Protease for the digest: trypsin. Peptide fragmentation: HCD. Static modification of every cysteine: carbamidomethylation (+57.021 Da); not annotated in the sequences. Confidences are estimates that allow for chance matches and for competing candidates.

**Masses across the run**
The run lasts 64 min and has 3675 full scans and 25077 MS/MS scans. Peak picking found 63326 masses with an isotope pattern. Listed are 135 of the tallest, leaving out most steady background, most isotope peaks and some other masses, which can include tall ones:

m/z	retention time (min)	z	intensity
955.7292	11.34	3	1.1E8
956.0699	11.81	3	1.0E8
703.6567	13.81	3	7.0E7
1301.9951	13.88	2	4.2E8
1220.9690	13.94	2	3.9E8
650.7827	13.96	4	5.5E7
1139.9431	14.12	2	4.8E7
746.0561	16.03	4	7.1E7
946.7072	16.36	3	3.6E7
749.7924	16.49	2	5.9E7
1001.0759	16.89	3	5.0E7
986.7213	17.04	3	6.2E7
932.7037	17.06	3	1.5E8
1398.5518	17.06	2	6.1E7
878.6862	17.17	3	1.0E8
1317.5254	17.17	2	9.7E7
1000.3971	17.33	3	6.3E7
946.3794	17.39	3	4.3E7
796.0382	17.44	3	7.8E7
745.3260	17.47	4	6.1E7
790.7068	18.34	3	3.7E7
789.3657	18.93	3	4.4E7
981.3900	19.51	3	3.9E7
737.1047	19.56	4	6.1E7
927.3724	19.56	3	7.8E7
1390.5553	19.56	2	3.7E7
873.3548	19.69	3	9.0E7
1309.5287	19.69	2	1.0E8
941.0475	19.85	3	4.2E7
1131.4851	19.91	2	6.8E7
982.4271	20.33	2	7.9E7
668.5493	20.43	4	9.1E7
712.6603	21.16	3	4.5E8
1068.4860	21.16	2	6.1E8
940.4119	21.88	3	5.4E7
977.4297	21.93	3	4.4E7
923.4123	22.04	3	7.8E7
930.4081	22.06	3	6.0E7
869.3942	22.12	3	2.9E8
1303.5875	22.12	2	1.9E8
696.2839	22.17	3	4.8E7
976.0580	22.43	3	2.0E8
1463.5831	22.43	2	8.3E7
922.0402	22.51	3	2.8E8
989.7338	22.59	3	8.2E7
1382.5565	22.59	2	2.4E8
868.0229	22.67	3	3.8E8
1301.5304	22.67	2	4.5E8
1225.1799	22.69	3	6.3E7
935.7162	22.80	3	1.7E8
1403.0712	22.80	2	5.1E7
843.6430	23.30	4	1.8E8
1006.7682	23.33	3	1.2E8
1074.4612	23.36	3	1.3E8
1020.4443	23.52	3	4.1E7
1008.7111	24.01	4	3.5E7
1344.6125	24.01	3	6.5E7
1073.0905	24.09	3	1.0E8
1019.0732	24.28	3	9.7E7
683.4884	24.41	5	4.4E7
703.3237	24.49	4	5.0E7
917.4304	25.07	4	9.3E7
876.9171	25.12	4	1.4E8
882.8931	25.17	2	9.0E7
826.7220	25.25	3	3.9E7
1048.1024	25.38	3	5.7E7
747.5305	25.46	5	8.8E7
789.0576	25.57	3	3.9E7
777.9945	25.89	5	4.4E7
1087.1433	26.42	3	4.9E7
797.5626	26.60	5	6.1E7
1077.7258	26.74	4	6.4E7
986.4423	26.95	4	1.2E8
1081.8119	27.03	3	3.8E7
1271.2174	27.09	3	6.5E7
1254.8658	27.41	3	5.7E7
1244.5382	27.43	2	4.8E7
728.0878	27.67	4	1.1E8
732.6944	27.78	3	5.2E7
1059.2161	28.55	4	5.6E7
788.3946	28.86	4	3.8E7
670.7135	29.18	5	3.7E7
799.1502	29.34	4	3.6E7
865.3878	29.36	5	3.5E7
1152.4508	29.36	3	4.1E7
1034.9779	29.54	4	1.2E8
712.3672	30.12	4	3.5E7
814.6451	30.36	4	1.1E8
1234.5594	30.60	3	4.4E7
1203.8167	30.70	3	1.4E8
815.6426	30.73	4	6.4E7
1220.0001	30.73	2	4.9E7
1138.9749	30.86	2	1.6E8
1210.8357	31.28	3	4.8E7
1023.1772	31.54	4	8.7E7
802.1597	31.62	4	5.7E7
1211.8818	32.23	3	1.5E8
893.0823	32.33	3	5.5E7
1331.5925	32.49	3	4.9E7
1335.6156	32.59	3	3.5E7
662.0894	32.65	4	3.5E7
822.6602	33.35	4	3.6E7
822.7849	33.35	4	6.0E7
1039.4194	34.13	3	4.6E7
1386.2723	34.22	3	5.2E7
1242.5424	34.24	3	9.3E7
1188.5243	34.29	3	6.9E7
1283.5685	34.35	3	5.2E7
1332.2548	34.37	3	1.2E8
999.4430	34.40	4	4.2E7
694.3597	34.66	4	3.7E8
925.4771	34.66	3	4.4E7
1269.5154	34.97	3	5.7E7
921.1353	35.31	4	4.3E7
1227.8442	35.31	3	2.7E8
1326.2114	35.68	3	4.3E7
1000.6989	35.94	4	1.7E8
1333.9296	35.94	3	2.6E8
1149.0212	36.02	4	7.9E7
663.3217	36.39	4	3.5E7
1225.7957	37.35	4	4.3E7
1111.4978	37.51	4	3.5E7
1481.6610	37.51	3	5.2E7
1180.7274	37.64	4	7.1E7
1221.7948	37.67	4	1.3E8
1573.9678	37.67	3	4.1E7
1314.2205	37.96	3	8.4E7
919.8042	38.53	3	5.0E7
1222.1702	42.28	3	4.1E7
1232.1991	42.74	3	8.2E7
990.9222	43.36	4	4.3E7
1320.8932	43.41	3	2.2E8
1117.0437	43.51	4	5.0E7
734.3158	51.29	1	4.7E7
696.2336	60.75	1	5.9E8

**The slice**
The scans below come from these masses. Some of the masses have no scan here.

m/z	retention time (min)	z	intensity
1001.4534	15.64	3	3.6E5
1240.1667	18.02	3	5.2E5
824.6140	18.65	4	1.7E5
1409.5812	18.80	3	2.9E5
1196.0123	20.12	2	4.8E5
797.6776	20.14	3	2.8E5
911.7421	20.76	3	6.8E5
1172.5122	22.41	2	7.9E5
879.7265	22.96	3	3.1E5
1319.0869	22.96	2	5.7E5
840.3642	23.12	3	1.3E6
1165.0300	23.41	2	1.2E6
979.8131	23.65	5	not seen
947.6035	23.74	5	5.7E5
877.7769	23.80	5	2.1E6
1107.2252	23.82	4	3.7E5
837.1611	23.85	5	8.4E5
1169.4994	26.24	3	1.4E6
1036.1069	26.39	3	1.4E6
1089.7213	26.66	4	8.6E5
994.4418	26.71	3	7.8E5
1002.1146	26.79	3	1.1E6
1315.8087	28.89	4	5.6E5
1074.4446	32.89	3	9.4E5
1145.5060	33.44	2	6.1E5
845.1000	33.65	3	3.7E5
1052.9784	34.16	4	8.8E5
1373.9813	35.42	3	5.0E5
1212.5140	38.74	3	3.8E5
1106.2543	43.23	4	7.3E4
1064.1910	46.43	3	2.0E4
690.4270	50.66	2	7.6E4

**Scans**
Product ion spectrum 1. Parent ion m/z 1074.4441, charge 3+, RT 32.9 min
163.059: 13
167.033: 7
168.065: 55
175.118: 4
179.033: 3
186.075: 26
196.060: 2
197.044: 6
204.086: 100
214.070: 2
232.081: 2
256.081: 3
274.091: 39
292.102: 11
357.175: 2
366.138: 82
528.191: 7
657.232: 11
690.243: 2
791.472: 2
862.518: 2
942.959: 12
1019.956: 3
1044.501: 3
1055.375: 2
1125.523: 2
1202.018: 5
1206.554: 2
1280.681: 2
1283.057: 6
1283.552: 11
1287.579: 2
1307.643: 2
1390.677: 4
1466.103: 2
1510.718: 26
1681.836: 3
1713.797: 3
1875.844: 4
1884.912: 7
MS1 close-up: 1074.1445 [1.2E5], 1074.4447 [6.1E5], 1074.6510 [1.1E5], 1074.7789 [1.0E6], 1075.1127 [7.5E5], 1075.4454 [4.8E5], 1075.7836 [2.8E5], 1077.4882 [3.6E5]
Peak annotations: 175.118 -> y1+ +R, 357.175 -> b3+ +NEL, 168.065 -> HexNAc-2H2O oxonium, 186.075 -> HexNAc-H2O oxonium, 204.086 -> HexNAc oxonium, 274.091 -> NeuAc-H2O oxonium, 292.102 -> NeuAc oxonium, 366.138 -> HexHexNAc oxonium, 528.191 -> Hex2HexNAc oxonium, 657.232 -> HexHexNAcNeuAc oxonium, 1307.643 -> Y0+, 1510.718 -> Y1+, 1713.797 -> Y2+, 1875.844 -> Y3+
Candidate: NELMLN(HexNAc4Hex5NeuAc1)SSLMR (0.90)

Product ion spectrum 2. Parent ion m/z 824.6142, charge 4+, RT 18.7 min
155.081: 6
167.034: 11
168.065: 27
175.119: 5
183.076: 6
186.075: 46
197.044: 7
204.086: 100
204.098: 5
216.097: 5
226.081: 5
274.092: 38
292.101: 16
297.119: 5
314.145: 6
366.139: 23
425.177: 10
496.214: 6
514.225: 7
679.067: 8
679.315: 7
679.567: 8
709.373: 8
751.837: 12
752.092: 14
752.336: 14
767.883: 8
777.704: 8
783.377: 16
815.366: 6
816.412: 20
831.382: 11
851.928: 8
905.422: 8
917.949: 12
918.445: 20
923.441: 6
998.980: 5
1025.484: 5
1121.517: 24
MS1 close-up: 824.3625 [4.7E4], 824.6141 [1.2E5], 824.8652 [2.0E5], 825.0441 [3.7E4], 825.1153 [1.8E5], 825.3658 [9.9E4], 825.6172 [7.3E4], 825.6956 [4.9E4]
Peak annotations: no assignments
Candidate: no reliable match

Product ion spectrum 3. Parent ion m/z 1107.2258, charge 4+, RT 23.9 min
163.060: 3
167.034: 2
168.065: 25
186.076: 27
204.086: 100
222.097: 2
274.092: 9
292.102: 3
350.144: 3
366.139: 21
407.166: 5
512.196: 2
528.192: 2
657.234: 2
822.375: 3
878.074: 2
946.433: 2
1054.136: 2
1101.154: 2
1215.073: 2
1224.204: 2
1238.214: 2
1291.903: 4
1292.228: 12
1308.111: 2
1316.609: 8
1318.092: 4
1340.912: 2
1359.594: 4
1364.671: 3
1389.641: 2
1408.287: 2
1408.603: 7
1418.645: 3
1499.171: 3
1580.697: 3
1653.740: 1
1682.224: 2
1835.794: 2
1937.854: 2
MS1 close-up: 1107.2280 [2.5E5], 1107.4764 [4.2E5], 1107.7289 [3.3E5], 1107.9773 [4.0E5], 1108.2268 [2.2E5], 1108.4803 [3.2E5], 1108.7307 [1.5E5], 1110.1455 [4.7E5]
Peak annotations: no assignments
Candidate: none found

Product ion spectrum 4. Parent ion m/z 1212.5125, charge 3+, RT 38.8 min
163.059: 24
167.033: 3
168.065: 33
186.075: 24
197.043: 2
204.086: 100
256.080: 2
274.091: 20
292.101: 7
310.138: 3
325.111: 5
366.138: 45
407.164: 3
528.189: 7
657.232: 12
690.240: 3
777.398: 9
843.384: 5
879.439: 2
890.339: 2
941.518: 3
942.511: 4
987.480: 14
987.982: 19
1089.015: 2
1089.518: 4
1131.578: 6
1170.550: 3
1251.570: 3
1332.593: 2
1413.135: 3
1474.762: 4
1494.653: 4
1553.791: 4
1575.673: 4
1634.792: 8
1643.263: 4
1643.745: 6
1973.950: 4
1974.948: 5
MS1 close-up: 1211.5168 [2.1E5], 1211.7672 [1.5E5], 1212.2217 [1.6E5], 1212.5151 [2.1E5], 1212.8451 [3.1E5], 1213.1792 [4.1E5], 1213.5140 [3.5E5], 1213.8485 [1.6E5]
Peak annotations: no assignments
Candidate: not identified

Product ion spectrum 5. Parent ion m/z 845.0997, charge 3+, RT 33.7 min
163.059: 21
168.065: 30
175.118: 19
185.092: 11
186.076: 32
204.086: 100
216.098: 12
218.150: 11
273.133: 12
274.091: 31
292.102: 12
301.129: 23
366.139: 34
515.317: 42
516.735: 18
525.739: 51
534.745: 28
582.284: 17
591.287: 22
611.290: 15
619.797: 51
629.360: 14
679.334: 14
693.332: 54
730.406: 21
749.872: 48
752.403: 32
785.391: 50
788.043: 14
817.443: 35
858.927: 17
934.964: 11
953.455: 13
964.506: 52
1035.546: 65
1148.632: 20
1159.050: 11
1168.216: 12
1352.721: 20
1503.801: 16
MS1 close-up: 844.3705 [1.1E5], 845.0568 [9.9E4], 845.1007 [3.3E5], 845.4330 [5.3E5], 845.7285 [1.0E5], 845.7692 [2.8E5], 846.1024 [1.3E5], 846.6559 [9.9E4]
Peak annotations: 218.150 -> y2+ +AK, 515.317 -> y5+ +PSL, 629.360 -> y6+ +N, 730.406 -> y7+ +T, 817.443 -> y8+ +S, 964.506 -> y9+ +F, 1035.546 -> y10+ +A, 1148.632 -> y11+ +I, 1352.721 -> y13+ +GF, 301.129 -> b2+ +HY, 534.745 -> b10++, 591.287 -> b11++ +I, 619.797 -> b12++ +G, 693.332 -> b13++ +F, 749.872 -> b14++ +I, 785.391 -> b15++ +A, 858.927 -> b16++ +F, 525.739 -> b10-H2O++, 582.284 -> b11-H2O++, 611.290 -> b12-NH3++, 273.133 -> a2+, 185.092 -> internal-PS, 216.098 -> internal-SQ
Candidate: HYVGHSQGTTIGFIAFSTNPSLAK (0.99)

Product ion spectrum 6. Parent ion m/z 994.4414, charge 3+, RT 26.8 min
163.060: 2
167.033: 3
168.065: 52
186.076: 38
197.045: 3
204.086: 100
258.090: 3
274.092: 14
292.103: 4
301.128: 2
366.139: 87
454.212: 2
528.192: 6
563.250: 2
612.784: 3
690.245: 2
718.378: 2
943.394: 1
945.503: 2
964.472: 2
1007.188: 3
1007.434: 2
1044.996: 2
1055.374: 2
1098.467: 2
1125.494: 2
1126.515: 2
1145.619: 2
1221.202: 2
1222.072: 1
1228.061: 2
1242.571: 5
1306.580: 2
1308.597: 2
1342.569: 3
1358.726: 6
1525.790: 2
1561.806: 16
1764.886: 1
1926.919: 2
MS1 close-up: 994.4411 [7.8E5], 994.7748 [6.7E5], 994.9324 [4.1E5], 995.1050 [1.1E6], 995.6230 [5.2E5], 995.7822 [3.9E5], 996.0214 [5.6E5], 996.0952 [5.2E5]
Peak annotations: 718.378 -> y6+, 945.503 -> y8+ +NI, 1145.619 -> y10+ +TV, 168.065 -> HexNAc-2H2O oxonium, 186.076 -> HexNAc-H2O oxonium, 204.086 -> HexNAc oxonium, 366.139 -> HexHexNAc oxonium, 528.192 -> Hex2HexNAc oxonium, 1044.996 -> Y4++, 1358.726 -> Y0+, 1561.806 -> Y1+, 1764.886 -> Y2+, 1926.919 -> Y3+
Candidate: NVTVNILNDQTK carrying about 1623 Da of N-glycan of unsettled composition (0.90)

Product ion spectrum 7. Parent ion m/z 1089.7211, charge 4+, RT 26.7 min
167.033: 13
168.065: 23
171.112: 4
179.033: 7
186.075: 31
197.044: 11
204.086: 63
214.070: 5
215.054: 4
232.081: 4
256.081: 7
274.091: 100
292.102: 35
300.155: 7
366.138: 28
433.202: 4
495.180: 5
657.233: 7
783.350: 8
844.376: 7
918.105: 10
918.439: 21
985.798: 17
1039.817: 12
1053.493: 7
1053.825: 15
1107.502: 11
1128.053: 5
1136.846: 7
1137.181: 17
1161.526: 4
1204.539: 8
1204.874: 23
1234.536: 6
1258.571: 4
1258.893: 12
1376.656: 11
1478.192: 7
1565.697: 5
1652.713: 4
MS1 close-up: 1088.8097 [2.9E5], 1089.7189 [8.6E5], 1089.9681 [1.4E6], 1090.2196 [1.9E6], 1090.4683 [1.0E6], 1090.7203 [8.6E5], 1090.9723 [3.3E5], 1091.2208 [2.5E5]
Peak annotations: no assignments
Candidate: unassigned

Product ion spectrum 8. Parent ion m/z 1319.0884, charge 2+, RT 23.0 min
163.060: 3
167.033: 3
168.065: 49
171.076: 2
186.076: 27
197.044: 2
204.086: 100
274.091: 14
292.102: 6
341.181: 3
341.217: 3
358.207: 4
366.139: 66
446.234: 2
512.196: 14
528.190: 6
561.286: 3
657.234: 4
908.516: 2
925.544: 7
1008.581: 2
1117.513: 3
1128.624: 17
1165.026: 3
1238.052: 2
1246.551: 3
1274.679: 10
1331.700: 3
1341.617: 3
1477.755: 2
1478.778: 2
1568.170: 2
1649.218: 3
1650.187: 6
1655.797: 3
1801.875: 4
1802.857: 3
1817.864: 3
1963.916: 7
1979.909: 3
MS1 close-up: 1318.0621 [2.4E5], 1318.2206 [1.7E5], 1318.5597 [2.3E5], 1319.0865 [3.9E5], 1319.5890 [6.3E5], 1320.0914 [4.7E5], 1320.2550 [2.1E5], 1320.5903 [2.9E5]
Peak annotations: 358.207 -> y3+ +PNK, 341.217 -> b3+ +LLN, 341.181 -> y3-NH3+, 168.065 -> HexNAc-2H2O oxonium, 186.076 -> HexNAc-H2O oxonium, 204.086 -> HexNAc oxonium, 366.139 -> HexHexNAc oxonium, 512.196 -> HexHexNAcFuc oxonium, 528.190 -> Hex2HexNAc oxonium, 925.544 -> Y0+, 1128.624 -> Y1+, 1274.679 -> Y1+Fuc+, 1331.700 -> Y2+, 1477.755 -> Y2+Fuc+, 1655.797 -> Y4+, 1817.864 -> Y5+
Candidate: LLNINPNK, glycosylated (about 1712 Da of glycan, composition uncertain) (0.90)

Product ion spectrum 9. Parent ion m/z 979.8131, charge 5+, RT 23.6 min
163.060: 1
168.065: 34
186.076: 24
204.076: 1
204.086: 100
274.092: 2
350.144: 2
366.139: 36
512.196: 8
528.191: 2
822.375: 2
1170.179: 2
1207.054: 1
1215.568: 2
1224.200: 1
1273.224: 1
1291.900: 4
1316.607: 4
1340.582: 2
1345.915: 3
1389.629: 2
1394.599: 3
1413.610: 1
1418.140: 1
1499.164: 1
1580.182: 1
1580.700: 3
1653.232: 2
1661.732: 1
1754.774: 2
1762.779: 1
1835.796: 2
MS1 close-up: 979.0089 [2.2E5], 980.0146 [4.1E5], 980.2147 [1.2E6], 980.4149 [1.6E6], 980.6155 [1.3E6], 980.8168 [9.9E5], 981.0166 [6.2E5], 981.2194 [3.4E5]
Peak annotations: no assignments
Candidate: unknown

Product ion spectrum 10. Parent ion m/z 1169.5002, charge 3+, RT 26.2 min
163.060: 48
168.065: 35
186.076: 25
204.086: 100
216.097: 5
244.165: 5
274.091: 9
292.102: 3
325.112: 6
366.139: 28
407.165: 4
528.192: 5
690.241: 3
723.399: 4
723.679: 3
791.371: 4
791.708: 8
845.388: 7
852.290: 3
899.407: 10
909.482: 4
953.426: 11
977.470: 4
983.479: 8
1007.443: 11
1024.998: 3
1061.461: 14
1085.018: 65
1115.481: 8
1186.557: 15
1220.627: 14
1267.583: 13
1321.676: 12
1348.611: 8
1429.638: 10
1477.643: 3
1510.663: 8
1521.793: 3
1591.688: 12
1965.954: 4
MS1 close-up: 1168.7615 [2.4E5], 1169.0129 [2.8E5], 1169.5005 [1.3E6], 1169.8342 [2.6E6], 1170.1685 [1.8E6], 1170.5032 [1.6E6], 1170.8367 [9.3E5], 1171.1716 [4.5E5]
Peak annotations: 244.165 -> y2+ +PK, 723.399 -> y6+, 909.482 -> y7+ +W, 1220.627 -> y10+ +PDV, 1321.676 -> y11+ +T, 1521.793 -> y13+ +TV, 216.097 -> b2+ +SQ, 168.065 -> HexNAc-2H2O oxonium, 186.076 -> HexNAc-H2O oxonium, 204.086 -> HexNAc oxonium, 366.139 -> HexHexNAc oxonium, 528.192 -> Hex2HexNAc oxonium, 723.679 -> Y1+++, 791.371 -> Y2+++, 845.388 -> Y3+++, 899.407 -> Y4+++, 953.426 -> Y5+++, 983.479 -> Y0++, 1085.018 -> Y1++, 1186.557 -> Y2++, 1267.583 -> Y3++, 1348.611 -> Y4++, 1429.638 -> Y5++, 1965.954 -> Y0+, 791.708 -> Y2+++ isotope
Candidate: SQNDTVTPDVWYTSKPK, glycosylated (about 1541 Da of glycan, composition uncertain) (0.90)

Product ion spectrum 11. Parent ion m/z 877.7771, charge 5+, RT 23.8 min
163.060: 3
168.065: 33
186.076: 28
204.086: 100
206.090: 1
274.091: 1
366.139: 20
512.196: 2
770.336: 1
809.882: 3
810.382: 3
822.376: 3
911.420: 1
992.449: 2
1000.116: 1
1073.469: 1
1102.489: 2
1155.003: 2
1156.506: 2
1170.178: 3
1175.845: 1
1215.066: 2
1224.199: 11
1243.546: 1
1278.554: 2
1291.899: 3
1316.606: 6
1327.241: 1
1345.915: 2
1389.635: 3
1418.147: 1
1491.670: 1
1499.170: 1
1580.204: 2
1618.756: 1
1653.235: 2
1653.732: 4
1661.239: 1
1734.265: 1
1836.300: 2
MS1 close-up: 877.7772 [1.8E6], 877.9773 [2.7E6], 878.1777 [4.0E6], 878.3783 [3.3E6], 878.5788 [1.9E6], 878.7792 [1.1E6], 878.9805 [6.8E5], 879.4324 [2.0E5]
Peak annotations: no assignments
Candidate: unidentified

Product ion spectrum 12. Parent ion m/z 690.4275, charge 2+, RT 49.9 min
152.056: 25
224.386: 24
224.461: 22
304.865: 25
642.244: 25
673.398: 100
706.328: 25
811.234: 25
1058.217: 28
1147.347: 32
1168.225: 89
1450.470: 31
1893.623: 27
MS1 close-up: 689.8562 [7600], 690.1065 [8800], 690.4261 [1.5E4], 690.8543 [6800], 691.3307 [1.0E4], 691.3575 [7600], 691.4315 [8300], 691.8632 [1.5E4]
Peak annotations: 673.398 -> y5+
Candidate: IPAKLSPTQLRR (0.60)

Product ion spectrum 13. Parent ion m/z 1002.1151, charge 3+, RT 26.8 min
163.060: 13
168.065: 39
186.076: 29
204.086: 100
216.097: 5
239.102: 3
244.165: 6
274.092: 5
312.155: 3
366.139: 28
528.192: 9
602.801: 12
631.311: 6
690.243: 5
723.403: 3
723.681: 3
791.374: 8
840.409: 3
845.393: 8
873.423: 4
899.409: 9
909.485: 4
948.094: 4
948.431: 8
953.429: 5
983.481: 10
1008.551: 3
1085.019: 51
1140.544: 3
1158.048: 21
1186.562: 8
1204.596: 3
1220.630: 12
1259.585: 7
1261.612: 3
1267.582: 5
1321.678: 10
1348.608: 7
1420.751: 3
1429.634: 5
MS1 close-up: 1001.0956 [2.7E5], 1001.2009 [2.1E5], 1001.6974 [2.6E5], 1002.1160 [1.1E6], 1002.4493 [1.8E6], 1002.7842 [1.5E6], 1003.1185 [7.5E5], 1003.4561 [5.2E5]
Peak annotations: 244.165 -> y2+ +PK, 723.403 -> y6+, 909.485 -> y7+ +W, 1008.551 -> y8+ +V, 1220.630 -> y10+ +PD, 1321.678 -> y11+ +T, 1420.751 -> y12+ +V, 216.097 -> b2+ +SQ, 168.065 -> HexNAc-2H2O oxonium, 186.076 -> HexNAc-H2O oxonium, 204.086 -> HexNAc oxonium, 366.139 -> HexHexNAc oxonium, 528.192 -> Hex2HexNAc oxonium, 723.681 -> Y1+++, 791.374 -> Y2+++, 845.393 -> Y3+++, 899.409 -> Y4+++, 953.429 -> Y5+++, 983.481 -> Y0++, 1085.019 -> Y1++, 1158.048 -> Y1+Fuc++, 1186.562 -> Y2++, 1259.585 -> Y2+Fuc++, 1267.582 -> Y3++, 1348.608 -> Y4++, 1429.634 -> Y5++, 312.155 -> internal-PDV
Candidate: SQNDTVTPDVWYTSKPK plus an N-glycan near 1038 Da; its composition is open (0.90)

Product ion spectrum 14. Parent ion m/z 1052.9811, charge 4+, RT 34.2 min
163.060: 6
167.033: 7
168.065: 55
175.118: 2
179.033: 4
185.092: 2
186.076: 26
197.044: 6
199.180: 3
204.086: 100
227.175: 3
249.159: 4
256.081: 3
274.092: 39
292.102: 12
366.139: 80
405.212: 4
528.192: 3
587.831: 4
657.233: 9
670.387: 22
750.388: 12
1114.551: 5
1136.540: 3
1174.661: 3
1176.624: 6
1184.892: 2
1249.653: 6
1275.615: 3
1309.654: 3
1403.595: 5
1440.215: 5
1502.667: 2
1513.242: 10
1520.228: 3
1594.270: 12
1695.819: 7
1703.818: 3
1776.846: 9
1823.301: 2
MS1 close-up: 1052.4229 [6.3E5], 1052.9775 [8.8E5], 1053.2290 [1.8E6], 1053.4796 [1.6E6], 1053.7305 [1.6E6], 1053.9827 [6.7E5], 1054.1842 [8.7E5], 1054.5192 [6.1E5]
Peak annotations: 750.388 -> y7+, 1403.595 -> y13+, 1502.667 -> y14+ +V
Candidate: VPGGLAEHKY(ph)IQVVY(ph)LHN(deam)NNISVVGSSDFCPPGHNTK (0.15); alternatively VPGGLAEHKY(ph)IQVVY(ph)LHNNN(deam)ISVVGSSDFCPPGHNTK (0.15); alternatively VPGGLAEHKY(ph)IQVVY(ph)LHNN(deam)NISVVGSSDFCPPGHNTK (0.15)

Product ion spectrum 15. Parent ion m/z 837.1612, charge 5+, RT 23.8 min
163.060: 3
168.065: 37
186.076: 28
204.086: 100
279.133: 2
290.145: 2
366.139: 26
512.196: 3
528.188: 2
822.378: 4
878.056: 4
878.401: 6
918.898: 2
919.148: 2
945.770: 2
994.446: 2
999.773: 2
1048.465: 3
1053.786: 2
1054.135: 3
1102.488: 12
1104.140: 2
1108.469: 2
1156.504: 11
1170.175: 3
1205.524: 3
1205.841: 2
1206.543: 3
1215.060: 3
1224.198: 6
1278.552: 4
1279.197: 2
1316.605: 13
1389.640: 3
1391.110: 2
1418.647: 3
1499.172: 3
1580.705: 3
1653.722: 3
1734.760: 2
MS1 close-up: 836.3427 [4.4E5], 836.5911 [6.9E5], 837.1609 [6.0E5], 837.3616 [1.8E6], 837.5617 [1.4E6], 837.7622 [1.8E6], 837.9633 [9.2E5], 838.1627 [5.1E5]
Peak annotations: no assignments
Candidate: unknown

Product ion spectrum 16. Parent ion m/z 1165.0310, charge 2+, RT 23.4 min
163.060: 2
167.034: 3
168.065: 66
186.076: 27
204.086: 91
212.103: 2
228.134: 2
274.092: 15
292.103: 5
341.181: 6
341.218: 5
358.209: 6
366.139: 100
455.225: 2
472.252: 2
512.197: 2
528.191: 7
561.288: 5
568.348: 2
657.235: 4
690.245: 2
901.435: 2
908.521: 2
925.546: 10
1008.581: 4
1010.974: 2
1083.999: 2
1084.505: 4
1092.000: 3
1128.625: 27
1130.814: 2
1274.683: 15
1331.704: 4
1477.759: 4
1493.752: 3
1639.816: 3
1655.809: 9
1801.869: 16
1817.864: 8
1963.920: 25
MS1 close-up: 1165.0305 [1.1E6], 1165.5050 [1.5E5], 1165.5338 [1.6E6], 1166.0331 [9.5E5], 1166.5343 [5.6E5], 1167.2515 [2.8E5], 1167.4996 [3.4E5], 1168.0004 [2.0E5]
Peak annotations: 358.209 -> y3+ +PNK, 472.252 -> y4+ +N, 341.218 -> b3+ +LLN, 568.348 -> b5+ +IN, 341.181 -> y3-NH3+, 455.225 -> y4-NH3+, 168.065 -> HexNAc-2H2O oxonium, 186.076 -> HexNAc-H2O oxonium, 204.086 -> HexNAc oxonium, 366.139 -> HexHexNAc oxonium, 512.197 -> HexHexNAcFuc oxonium, 528.191 -> Hex2HexNAc oxonium, 925.546 -> Y0+, 1128.625 -> Y1+, 1274.683 -> Y1+Fuc+, 1331.704 -> Y2+, 1477.759 -> Y2+Fuc+, 1493.752 -> Y3+, 1655.809 -> Y4+, 1817.864 -> Y5+, 212.103 -> internal-NP, 228.134 -> internal-LN
Candidate: LLNINPNK plus an N-glycan near 1404 Da; its composition is open (0.90)

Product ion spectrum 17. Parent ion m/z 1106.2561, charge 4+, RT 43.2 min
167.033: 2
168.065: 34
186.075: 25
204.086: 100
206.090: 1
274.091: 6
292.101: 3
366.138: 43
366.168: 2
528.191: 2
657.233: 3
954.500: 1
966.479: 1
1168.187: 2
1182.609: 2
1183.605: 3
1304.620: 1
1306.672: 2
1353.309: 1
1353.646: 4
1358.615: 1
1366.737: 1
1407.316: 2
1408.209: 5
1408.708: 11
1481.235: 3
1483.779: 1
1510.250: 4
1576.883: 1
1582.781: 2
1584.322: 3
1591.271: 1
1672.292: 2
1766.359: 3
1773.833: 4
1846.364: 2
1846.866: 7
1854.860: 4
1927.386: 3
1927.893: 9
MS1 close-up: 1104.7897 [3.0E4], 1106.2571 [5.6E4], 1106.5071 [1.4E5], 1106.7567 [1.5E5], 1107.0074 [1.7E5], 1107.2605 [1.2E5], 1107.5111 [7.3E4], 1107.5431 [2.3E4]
Peak annotations: no assignments
Candidate: no reliable match

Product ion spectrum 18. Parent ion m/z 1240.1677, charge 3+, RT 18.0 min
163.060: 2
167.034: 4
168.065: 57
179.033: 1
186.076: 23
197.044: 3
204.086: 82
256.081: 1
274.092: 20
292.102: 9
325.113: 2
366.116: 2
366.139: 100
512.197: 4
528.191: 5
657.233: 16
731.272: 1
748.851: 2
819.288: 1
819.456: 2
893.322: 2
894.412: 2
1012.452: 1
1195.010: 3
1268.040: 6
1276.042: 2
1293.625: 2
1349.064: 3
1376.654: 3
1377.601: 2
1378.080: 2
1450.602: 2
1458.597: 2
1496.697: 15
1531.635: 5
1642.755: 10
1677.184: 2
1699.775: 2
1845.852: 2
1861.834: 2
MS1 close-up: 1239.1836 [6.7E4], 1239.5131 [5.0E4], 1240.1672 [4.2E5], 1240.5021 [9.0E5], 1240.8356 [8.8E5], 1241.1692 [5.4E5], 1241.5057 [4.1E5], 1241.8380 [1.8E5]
Peak annotations: no assignments
Candidate: unidentified

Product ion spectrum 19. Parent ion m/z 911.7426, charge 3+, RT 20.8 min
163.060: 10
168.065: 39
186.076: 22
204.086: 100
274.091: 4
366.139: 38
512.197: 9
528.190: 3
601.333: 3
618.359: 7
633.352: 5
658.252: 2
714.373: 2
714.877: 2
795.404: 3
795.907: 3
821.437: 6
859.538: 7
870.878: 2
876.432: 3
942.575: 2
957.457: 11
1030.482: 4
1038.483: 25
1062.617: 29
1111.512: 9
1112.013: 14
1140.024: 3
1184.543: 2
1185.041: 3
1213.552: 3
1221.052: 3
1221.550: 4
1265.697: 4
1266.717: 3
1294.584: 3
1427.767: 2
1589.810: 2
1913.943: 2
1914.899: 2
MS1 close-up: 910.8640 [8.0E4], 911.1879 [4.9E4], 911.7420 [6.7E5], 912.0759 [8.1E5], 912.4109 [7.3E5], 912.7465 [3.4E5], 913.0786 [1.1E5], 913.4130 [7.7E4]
Peak annotations: no assignments
Candidate: no confident match

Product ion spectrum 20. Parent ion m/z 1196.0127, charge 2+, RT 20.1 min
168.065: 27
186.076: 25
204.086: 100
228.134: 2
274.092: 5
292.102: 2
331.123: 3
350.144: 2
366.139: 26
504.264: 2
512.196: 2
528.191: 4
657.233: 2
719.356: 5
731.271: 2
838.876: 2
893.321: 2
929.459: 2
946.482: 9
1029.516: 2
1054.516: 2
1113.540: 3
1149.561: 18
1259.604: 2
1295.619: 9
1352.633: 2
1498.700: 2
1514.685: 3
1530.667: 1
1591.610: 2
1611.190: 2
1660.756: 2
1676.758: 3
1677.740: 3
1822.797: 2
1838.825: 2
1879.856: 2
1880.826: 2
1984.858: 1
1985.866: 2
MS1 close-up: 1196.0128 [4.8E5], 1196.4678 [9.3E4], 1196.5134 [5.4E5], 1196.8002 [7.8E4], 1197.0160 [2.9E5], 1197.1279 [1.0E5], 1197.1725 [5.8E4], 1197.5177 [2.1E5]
Peak annotations: 504.264 -> y4+, 719.356 -> y6+ +SQ, 228.134 -> b2+ +NI, 168.065 -> HexNAc-2H2O oxonium, 186.076 -> HexNAc-H2O oxonium, 204.086 -> HexNAc oxonium, 366.139 -> HexHexNAc oxonium, 512.196 -> HexHexNAcFuc oxonium, 528.191 -> Hex2HexNAc oxonium, 838.876 -> Y4++, 946.482 -> Y0+, 1149.561 -> Y1+, 1295.619 -> Y1+Fuc+, 1352.633 -> Y2+, 1498.700 -> Y2+Fuc+, 1514.685 -> Y3+, 1676.758 -> Y4+, 1838.825 -> Y5+, 331.123 -> internal-SQD
Candidate: NISQDLEK carrying about 1445 Da of N-glycan of unsettled composition (0.90)

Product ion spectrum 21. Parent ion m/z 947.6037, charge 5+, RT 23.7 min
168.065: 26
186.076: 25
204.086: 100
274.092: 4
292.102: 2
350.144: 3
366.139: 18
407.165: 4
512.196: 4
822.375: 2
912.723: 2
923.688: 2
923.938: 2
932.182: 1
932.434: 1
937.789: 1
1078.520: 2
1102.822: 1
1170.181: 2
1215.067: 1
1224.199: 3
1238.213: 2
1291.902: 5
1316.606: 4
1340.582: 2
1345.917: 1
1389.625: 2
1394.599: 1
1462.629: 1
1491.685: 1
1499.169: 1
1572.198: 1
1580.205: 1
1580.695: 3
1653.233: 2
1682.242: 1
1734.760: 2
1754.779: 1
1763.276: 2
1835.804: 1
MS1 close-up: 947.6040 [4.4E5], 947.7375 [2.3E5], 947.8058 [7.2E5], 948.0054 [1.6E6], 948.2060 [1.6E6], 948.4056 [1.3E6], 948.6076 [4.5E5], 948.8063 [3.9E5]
Peak annotations: no assignments
Candidate: no peptide assigned

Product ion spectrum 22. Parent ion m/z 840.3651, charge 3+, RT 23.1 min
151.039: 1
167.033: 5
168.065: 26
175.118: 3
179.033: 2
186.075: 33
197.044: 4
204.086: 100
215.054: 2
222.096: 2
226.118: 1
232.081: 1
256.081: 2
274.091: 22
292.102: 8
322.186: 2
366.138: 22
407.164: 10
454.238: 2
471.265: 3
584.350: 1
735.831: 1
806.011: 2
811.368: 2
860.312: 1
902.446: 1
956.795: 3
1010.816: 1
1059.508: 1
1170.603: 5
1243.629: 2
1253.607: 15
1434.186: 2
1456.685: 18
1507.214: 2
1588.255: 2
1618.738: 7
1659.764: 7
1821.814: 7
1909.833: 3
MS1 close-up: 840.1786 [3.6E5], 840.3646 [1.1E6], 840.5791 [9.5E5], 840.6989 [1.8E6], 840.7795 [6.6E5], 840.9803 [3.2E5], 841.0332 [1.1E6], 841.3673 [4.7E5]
Peak annotations: 175.118 -> y1+ +R, 811.368 -> y8+, 735.831 -> y14++
Candidate: NSPGSGQNYSGPPSSYQSSQGGYGR (0.60)

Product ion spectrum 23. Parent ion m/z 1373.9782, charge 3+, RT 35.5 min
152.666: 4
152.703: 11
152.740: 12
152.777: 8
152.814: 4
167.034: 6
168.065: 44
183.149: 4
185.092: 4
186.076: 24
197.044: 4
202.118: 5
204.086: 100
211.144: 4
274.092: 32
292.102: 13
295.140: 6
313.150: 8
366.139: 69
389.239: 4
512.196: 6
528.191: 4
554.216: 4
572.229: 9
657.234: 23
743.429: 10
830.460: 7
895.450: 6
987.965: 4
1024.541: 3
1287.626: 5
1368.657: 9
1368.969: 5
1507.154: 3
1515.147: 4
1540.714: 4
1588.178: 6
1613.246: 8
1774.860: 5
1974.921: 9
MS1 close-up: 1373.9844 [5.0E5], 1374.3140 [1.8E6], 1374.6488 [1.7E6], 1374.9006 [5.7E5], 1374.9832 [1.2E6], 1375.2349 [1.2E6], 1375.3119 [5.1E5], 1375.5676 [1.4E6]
Peak annotations: 389.239 -> y3+ +LEK, 743.429 -> y7+, 830.460 -> y8+ +S, 1024.541 -> y10+ +GH, 1540.714 -> y16+, 1613.246 -> y30++, 572.229 -> b6+, 895.450 -> b9+ +PLL, 1774.860 -> b17+, 554.216 -> b6-H2O+
Candidate: SGDPSQPLLPQHSSLETQLFCEQGDGGTEGHSPSGILEK (0.60)

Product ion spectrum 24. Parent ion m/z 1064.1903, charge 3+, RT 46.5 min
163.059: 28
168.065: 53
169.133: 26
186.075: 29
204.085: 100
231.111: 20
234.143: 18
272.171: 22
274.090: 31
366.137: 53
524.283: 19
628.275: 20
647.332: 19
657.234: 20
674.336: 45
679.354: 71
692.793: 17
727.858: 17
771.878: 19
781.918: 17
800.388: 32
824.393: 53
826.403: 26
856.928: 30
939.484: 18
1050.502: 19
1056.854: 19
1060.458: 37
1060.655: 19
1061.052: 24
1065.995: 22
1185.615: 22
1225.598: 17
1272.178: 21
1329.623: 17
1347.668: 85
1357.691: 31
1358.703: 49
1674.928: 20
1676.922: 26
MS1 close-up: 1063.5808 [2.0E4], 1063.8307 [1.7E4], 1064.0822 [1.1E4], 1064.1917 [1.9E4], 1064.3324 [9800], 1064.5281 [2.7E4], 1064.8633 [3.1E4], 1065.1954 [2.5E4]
Peak annotations: 234.143 -> y2+ +SK, 628.275 -> y5+ +YCA, 824.393 -> y7+ +PV, 1347.668 -> y12+, 674.336 -> y12++, 826.403 -> b9+, 939.484 -> b10+ +I, 524.283 -> internal-PVAQQ
Candidate: QNGGEGGIIINMSSLAGLMPVAQQPVYCASK (0.60)

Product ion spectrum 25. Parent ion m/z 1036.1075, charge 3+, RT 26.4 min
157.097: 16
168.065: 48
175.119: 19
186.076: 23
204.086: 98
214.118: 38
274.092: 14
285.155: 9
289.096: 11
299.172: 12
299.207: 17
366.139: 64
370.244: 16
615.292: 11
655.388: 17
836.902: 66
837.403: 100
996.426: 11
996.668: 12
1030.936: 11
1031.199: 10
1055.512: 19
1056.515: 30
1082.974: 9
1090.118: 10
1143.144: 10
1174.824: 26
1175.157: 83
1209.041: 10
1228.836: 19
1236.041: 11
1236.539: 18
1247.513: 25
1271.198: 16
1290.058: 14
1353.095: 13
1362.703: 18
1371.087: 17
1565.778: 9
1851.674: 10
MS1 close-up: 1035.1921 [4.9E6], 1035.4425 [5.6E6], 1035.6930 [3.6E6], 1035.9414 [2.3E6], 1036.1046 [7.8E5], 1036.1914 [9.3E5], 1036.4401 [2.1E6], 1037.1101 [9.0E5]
Peak annotations: 175.119 -> y1+ +R, 655.388 -> y7+, 836.902 -> y16++, 289.096 -> b2+ +QC, 837.403 -> y16++ isotope
Candidate: QCNPHGSYGGTCDPATGQCSCRPGVGGLR (0.60)

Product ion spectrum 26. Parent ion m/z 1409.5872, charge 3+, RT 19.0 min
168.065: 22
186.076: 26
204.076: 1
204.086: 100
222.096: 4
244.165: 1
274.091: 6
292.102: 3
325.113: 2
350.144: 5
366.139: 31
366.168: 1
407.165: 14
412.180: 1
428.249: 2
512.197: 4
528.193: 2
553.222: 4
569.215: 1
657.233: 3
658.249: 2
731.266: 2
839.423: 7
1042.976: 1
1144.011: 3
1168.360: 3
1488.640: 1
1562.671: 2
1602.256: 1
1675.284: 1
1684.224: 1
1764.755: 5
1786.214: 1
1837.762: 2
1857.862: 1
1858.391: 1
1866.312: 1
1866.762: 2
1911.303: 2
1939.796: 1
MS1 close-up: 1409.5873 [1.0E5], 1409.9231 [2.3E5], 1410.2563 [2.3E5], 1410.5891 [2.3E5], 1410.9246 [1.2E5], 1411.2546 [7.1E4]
Peak annotations: no assignments
Candidate: no peptide assigned

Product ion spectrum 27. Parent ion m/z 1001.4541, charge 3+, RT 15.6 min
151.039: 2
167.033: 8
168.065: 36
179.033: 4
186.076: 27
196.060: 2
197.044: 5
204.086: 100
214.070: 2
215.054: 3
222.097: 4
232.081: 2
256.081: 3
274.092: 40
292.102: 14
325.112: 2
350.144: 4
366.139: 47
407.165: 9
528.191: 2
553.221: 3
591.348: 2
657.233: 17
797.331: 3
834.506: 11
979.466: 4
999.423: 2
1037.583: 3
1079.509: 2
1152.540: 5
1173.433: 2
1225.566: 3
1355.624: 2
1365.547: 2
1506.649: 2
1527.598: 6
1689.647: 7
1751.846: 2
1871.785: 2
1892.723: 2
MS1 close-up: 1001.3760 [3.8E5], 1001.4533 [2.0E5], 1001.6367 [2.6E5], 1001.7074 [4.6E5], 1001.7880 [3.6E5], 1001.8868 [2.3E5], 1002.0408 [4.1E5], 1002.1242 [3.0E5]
Peak annotations: no assignments
Candidate: not identified

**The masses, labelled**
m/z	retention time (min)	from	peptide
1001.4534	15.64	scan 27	not assigned
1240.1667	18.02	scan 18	not assigned
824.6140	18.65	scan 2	not assigned
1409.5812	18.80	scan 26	not assigned
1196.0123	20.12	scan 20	NISQDLEK plus an N-glycan near 1445 Da; its composition is open
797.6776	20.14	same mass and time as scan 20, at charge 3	NISQDLEK, glycosylated (about 1445 Da of glycan, composition uncertain)
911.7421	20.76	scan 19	not assigned
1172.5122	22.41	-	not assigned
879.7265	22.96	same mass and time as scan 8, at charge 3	LLNINPNK plus an N-glycan near 1712 Da; its composition is open
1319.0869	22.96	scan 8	LLNINPNK plus an N-glycan near 1712 Da; its composition is open
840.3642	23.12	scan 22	NSPGSGQNYSGPPSSYQSSQGGYGR (uncertain)
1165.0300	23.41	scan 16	LLNINPNK with an N-glycan of about 1404 Da, composition not settled
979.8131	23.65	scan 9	not assigned
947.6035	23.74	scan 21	not assigned
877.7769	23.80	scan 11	not assigned
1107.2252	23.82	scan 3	not assigned
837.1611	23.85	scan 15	not assigned
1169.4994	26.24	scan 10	SQNDTVTPDVWYTSKPK carrying about 1541 Da of N-glycan of unsettled composition
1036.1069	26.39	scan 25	QCNPHGSYGGTCDPATGQCSCRPGVGGLR (uncertain)
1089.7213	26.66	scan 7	not assigned
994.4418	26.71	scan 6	NVTVNILNDQTK, glycosylated (about 1623 Da of glycan, composition uncertain)
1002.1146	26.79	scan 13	SQNDTVTPDVWYTSKPK with an N-glycan of about 1038 Da, composition not settled
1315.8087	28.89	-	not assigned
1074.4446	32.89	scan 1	NELMLN(HexNAc4Hex5NeuAc1)SSLMR
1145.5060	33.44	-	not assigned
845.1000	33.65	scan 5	HYVGHSQGTTIGFIAFSTNPSLAK
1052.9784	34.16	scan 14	VPGGLAEHKY(ph)IQVVY(ph)LHN(deam)NNISVVGSSDFCPPGHNTK (only a guess)
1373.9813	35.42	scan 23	SGDPSQPLLPQHSSLETQLFCEQGDGGTEGHSPSGILEK (uncertain)
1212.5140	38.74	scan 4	not assigned
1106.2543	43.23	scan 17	not assigned
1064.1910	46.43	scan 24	QNGGEGGIIINMSSLAGLMPVAQQPVYCASK (uncertain)
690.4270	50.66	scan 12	IPAKLSPTQLRR (uncertain)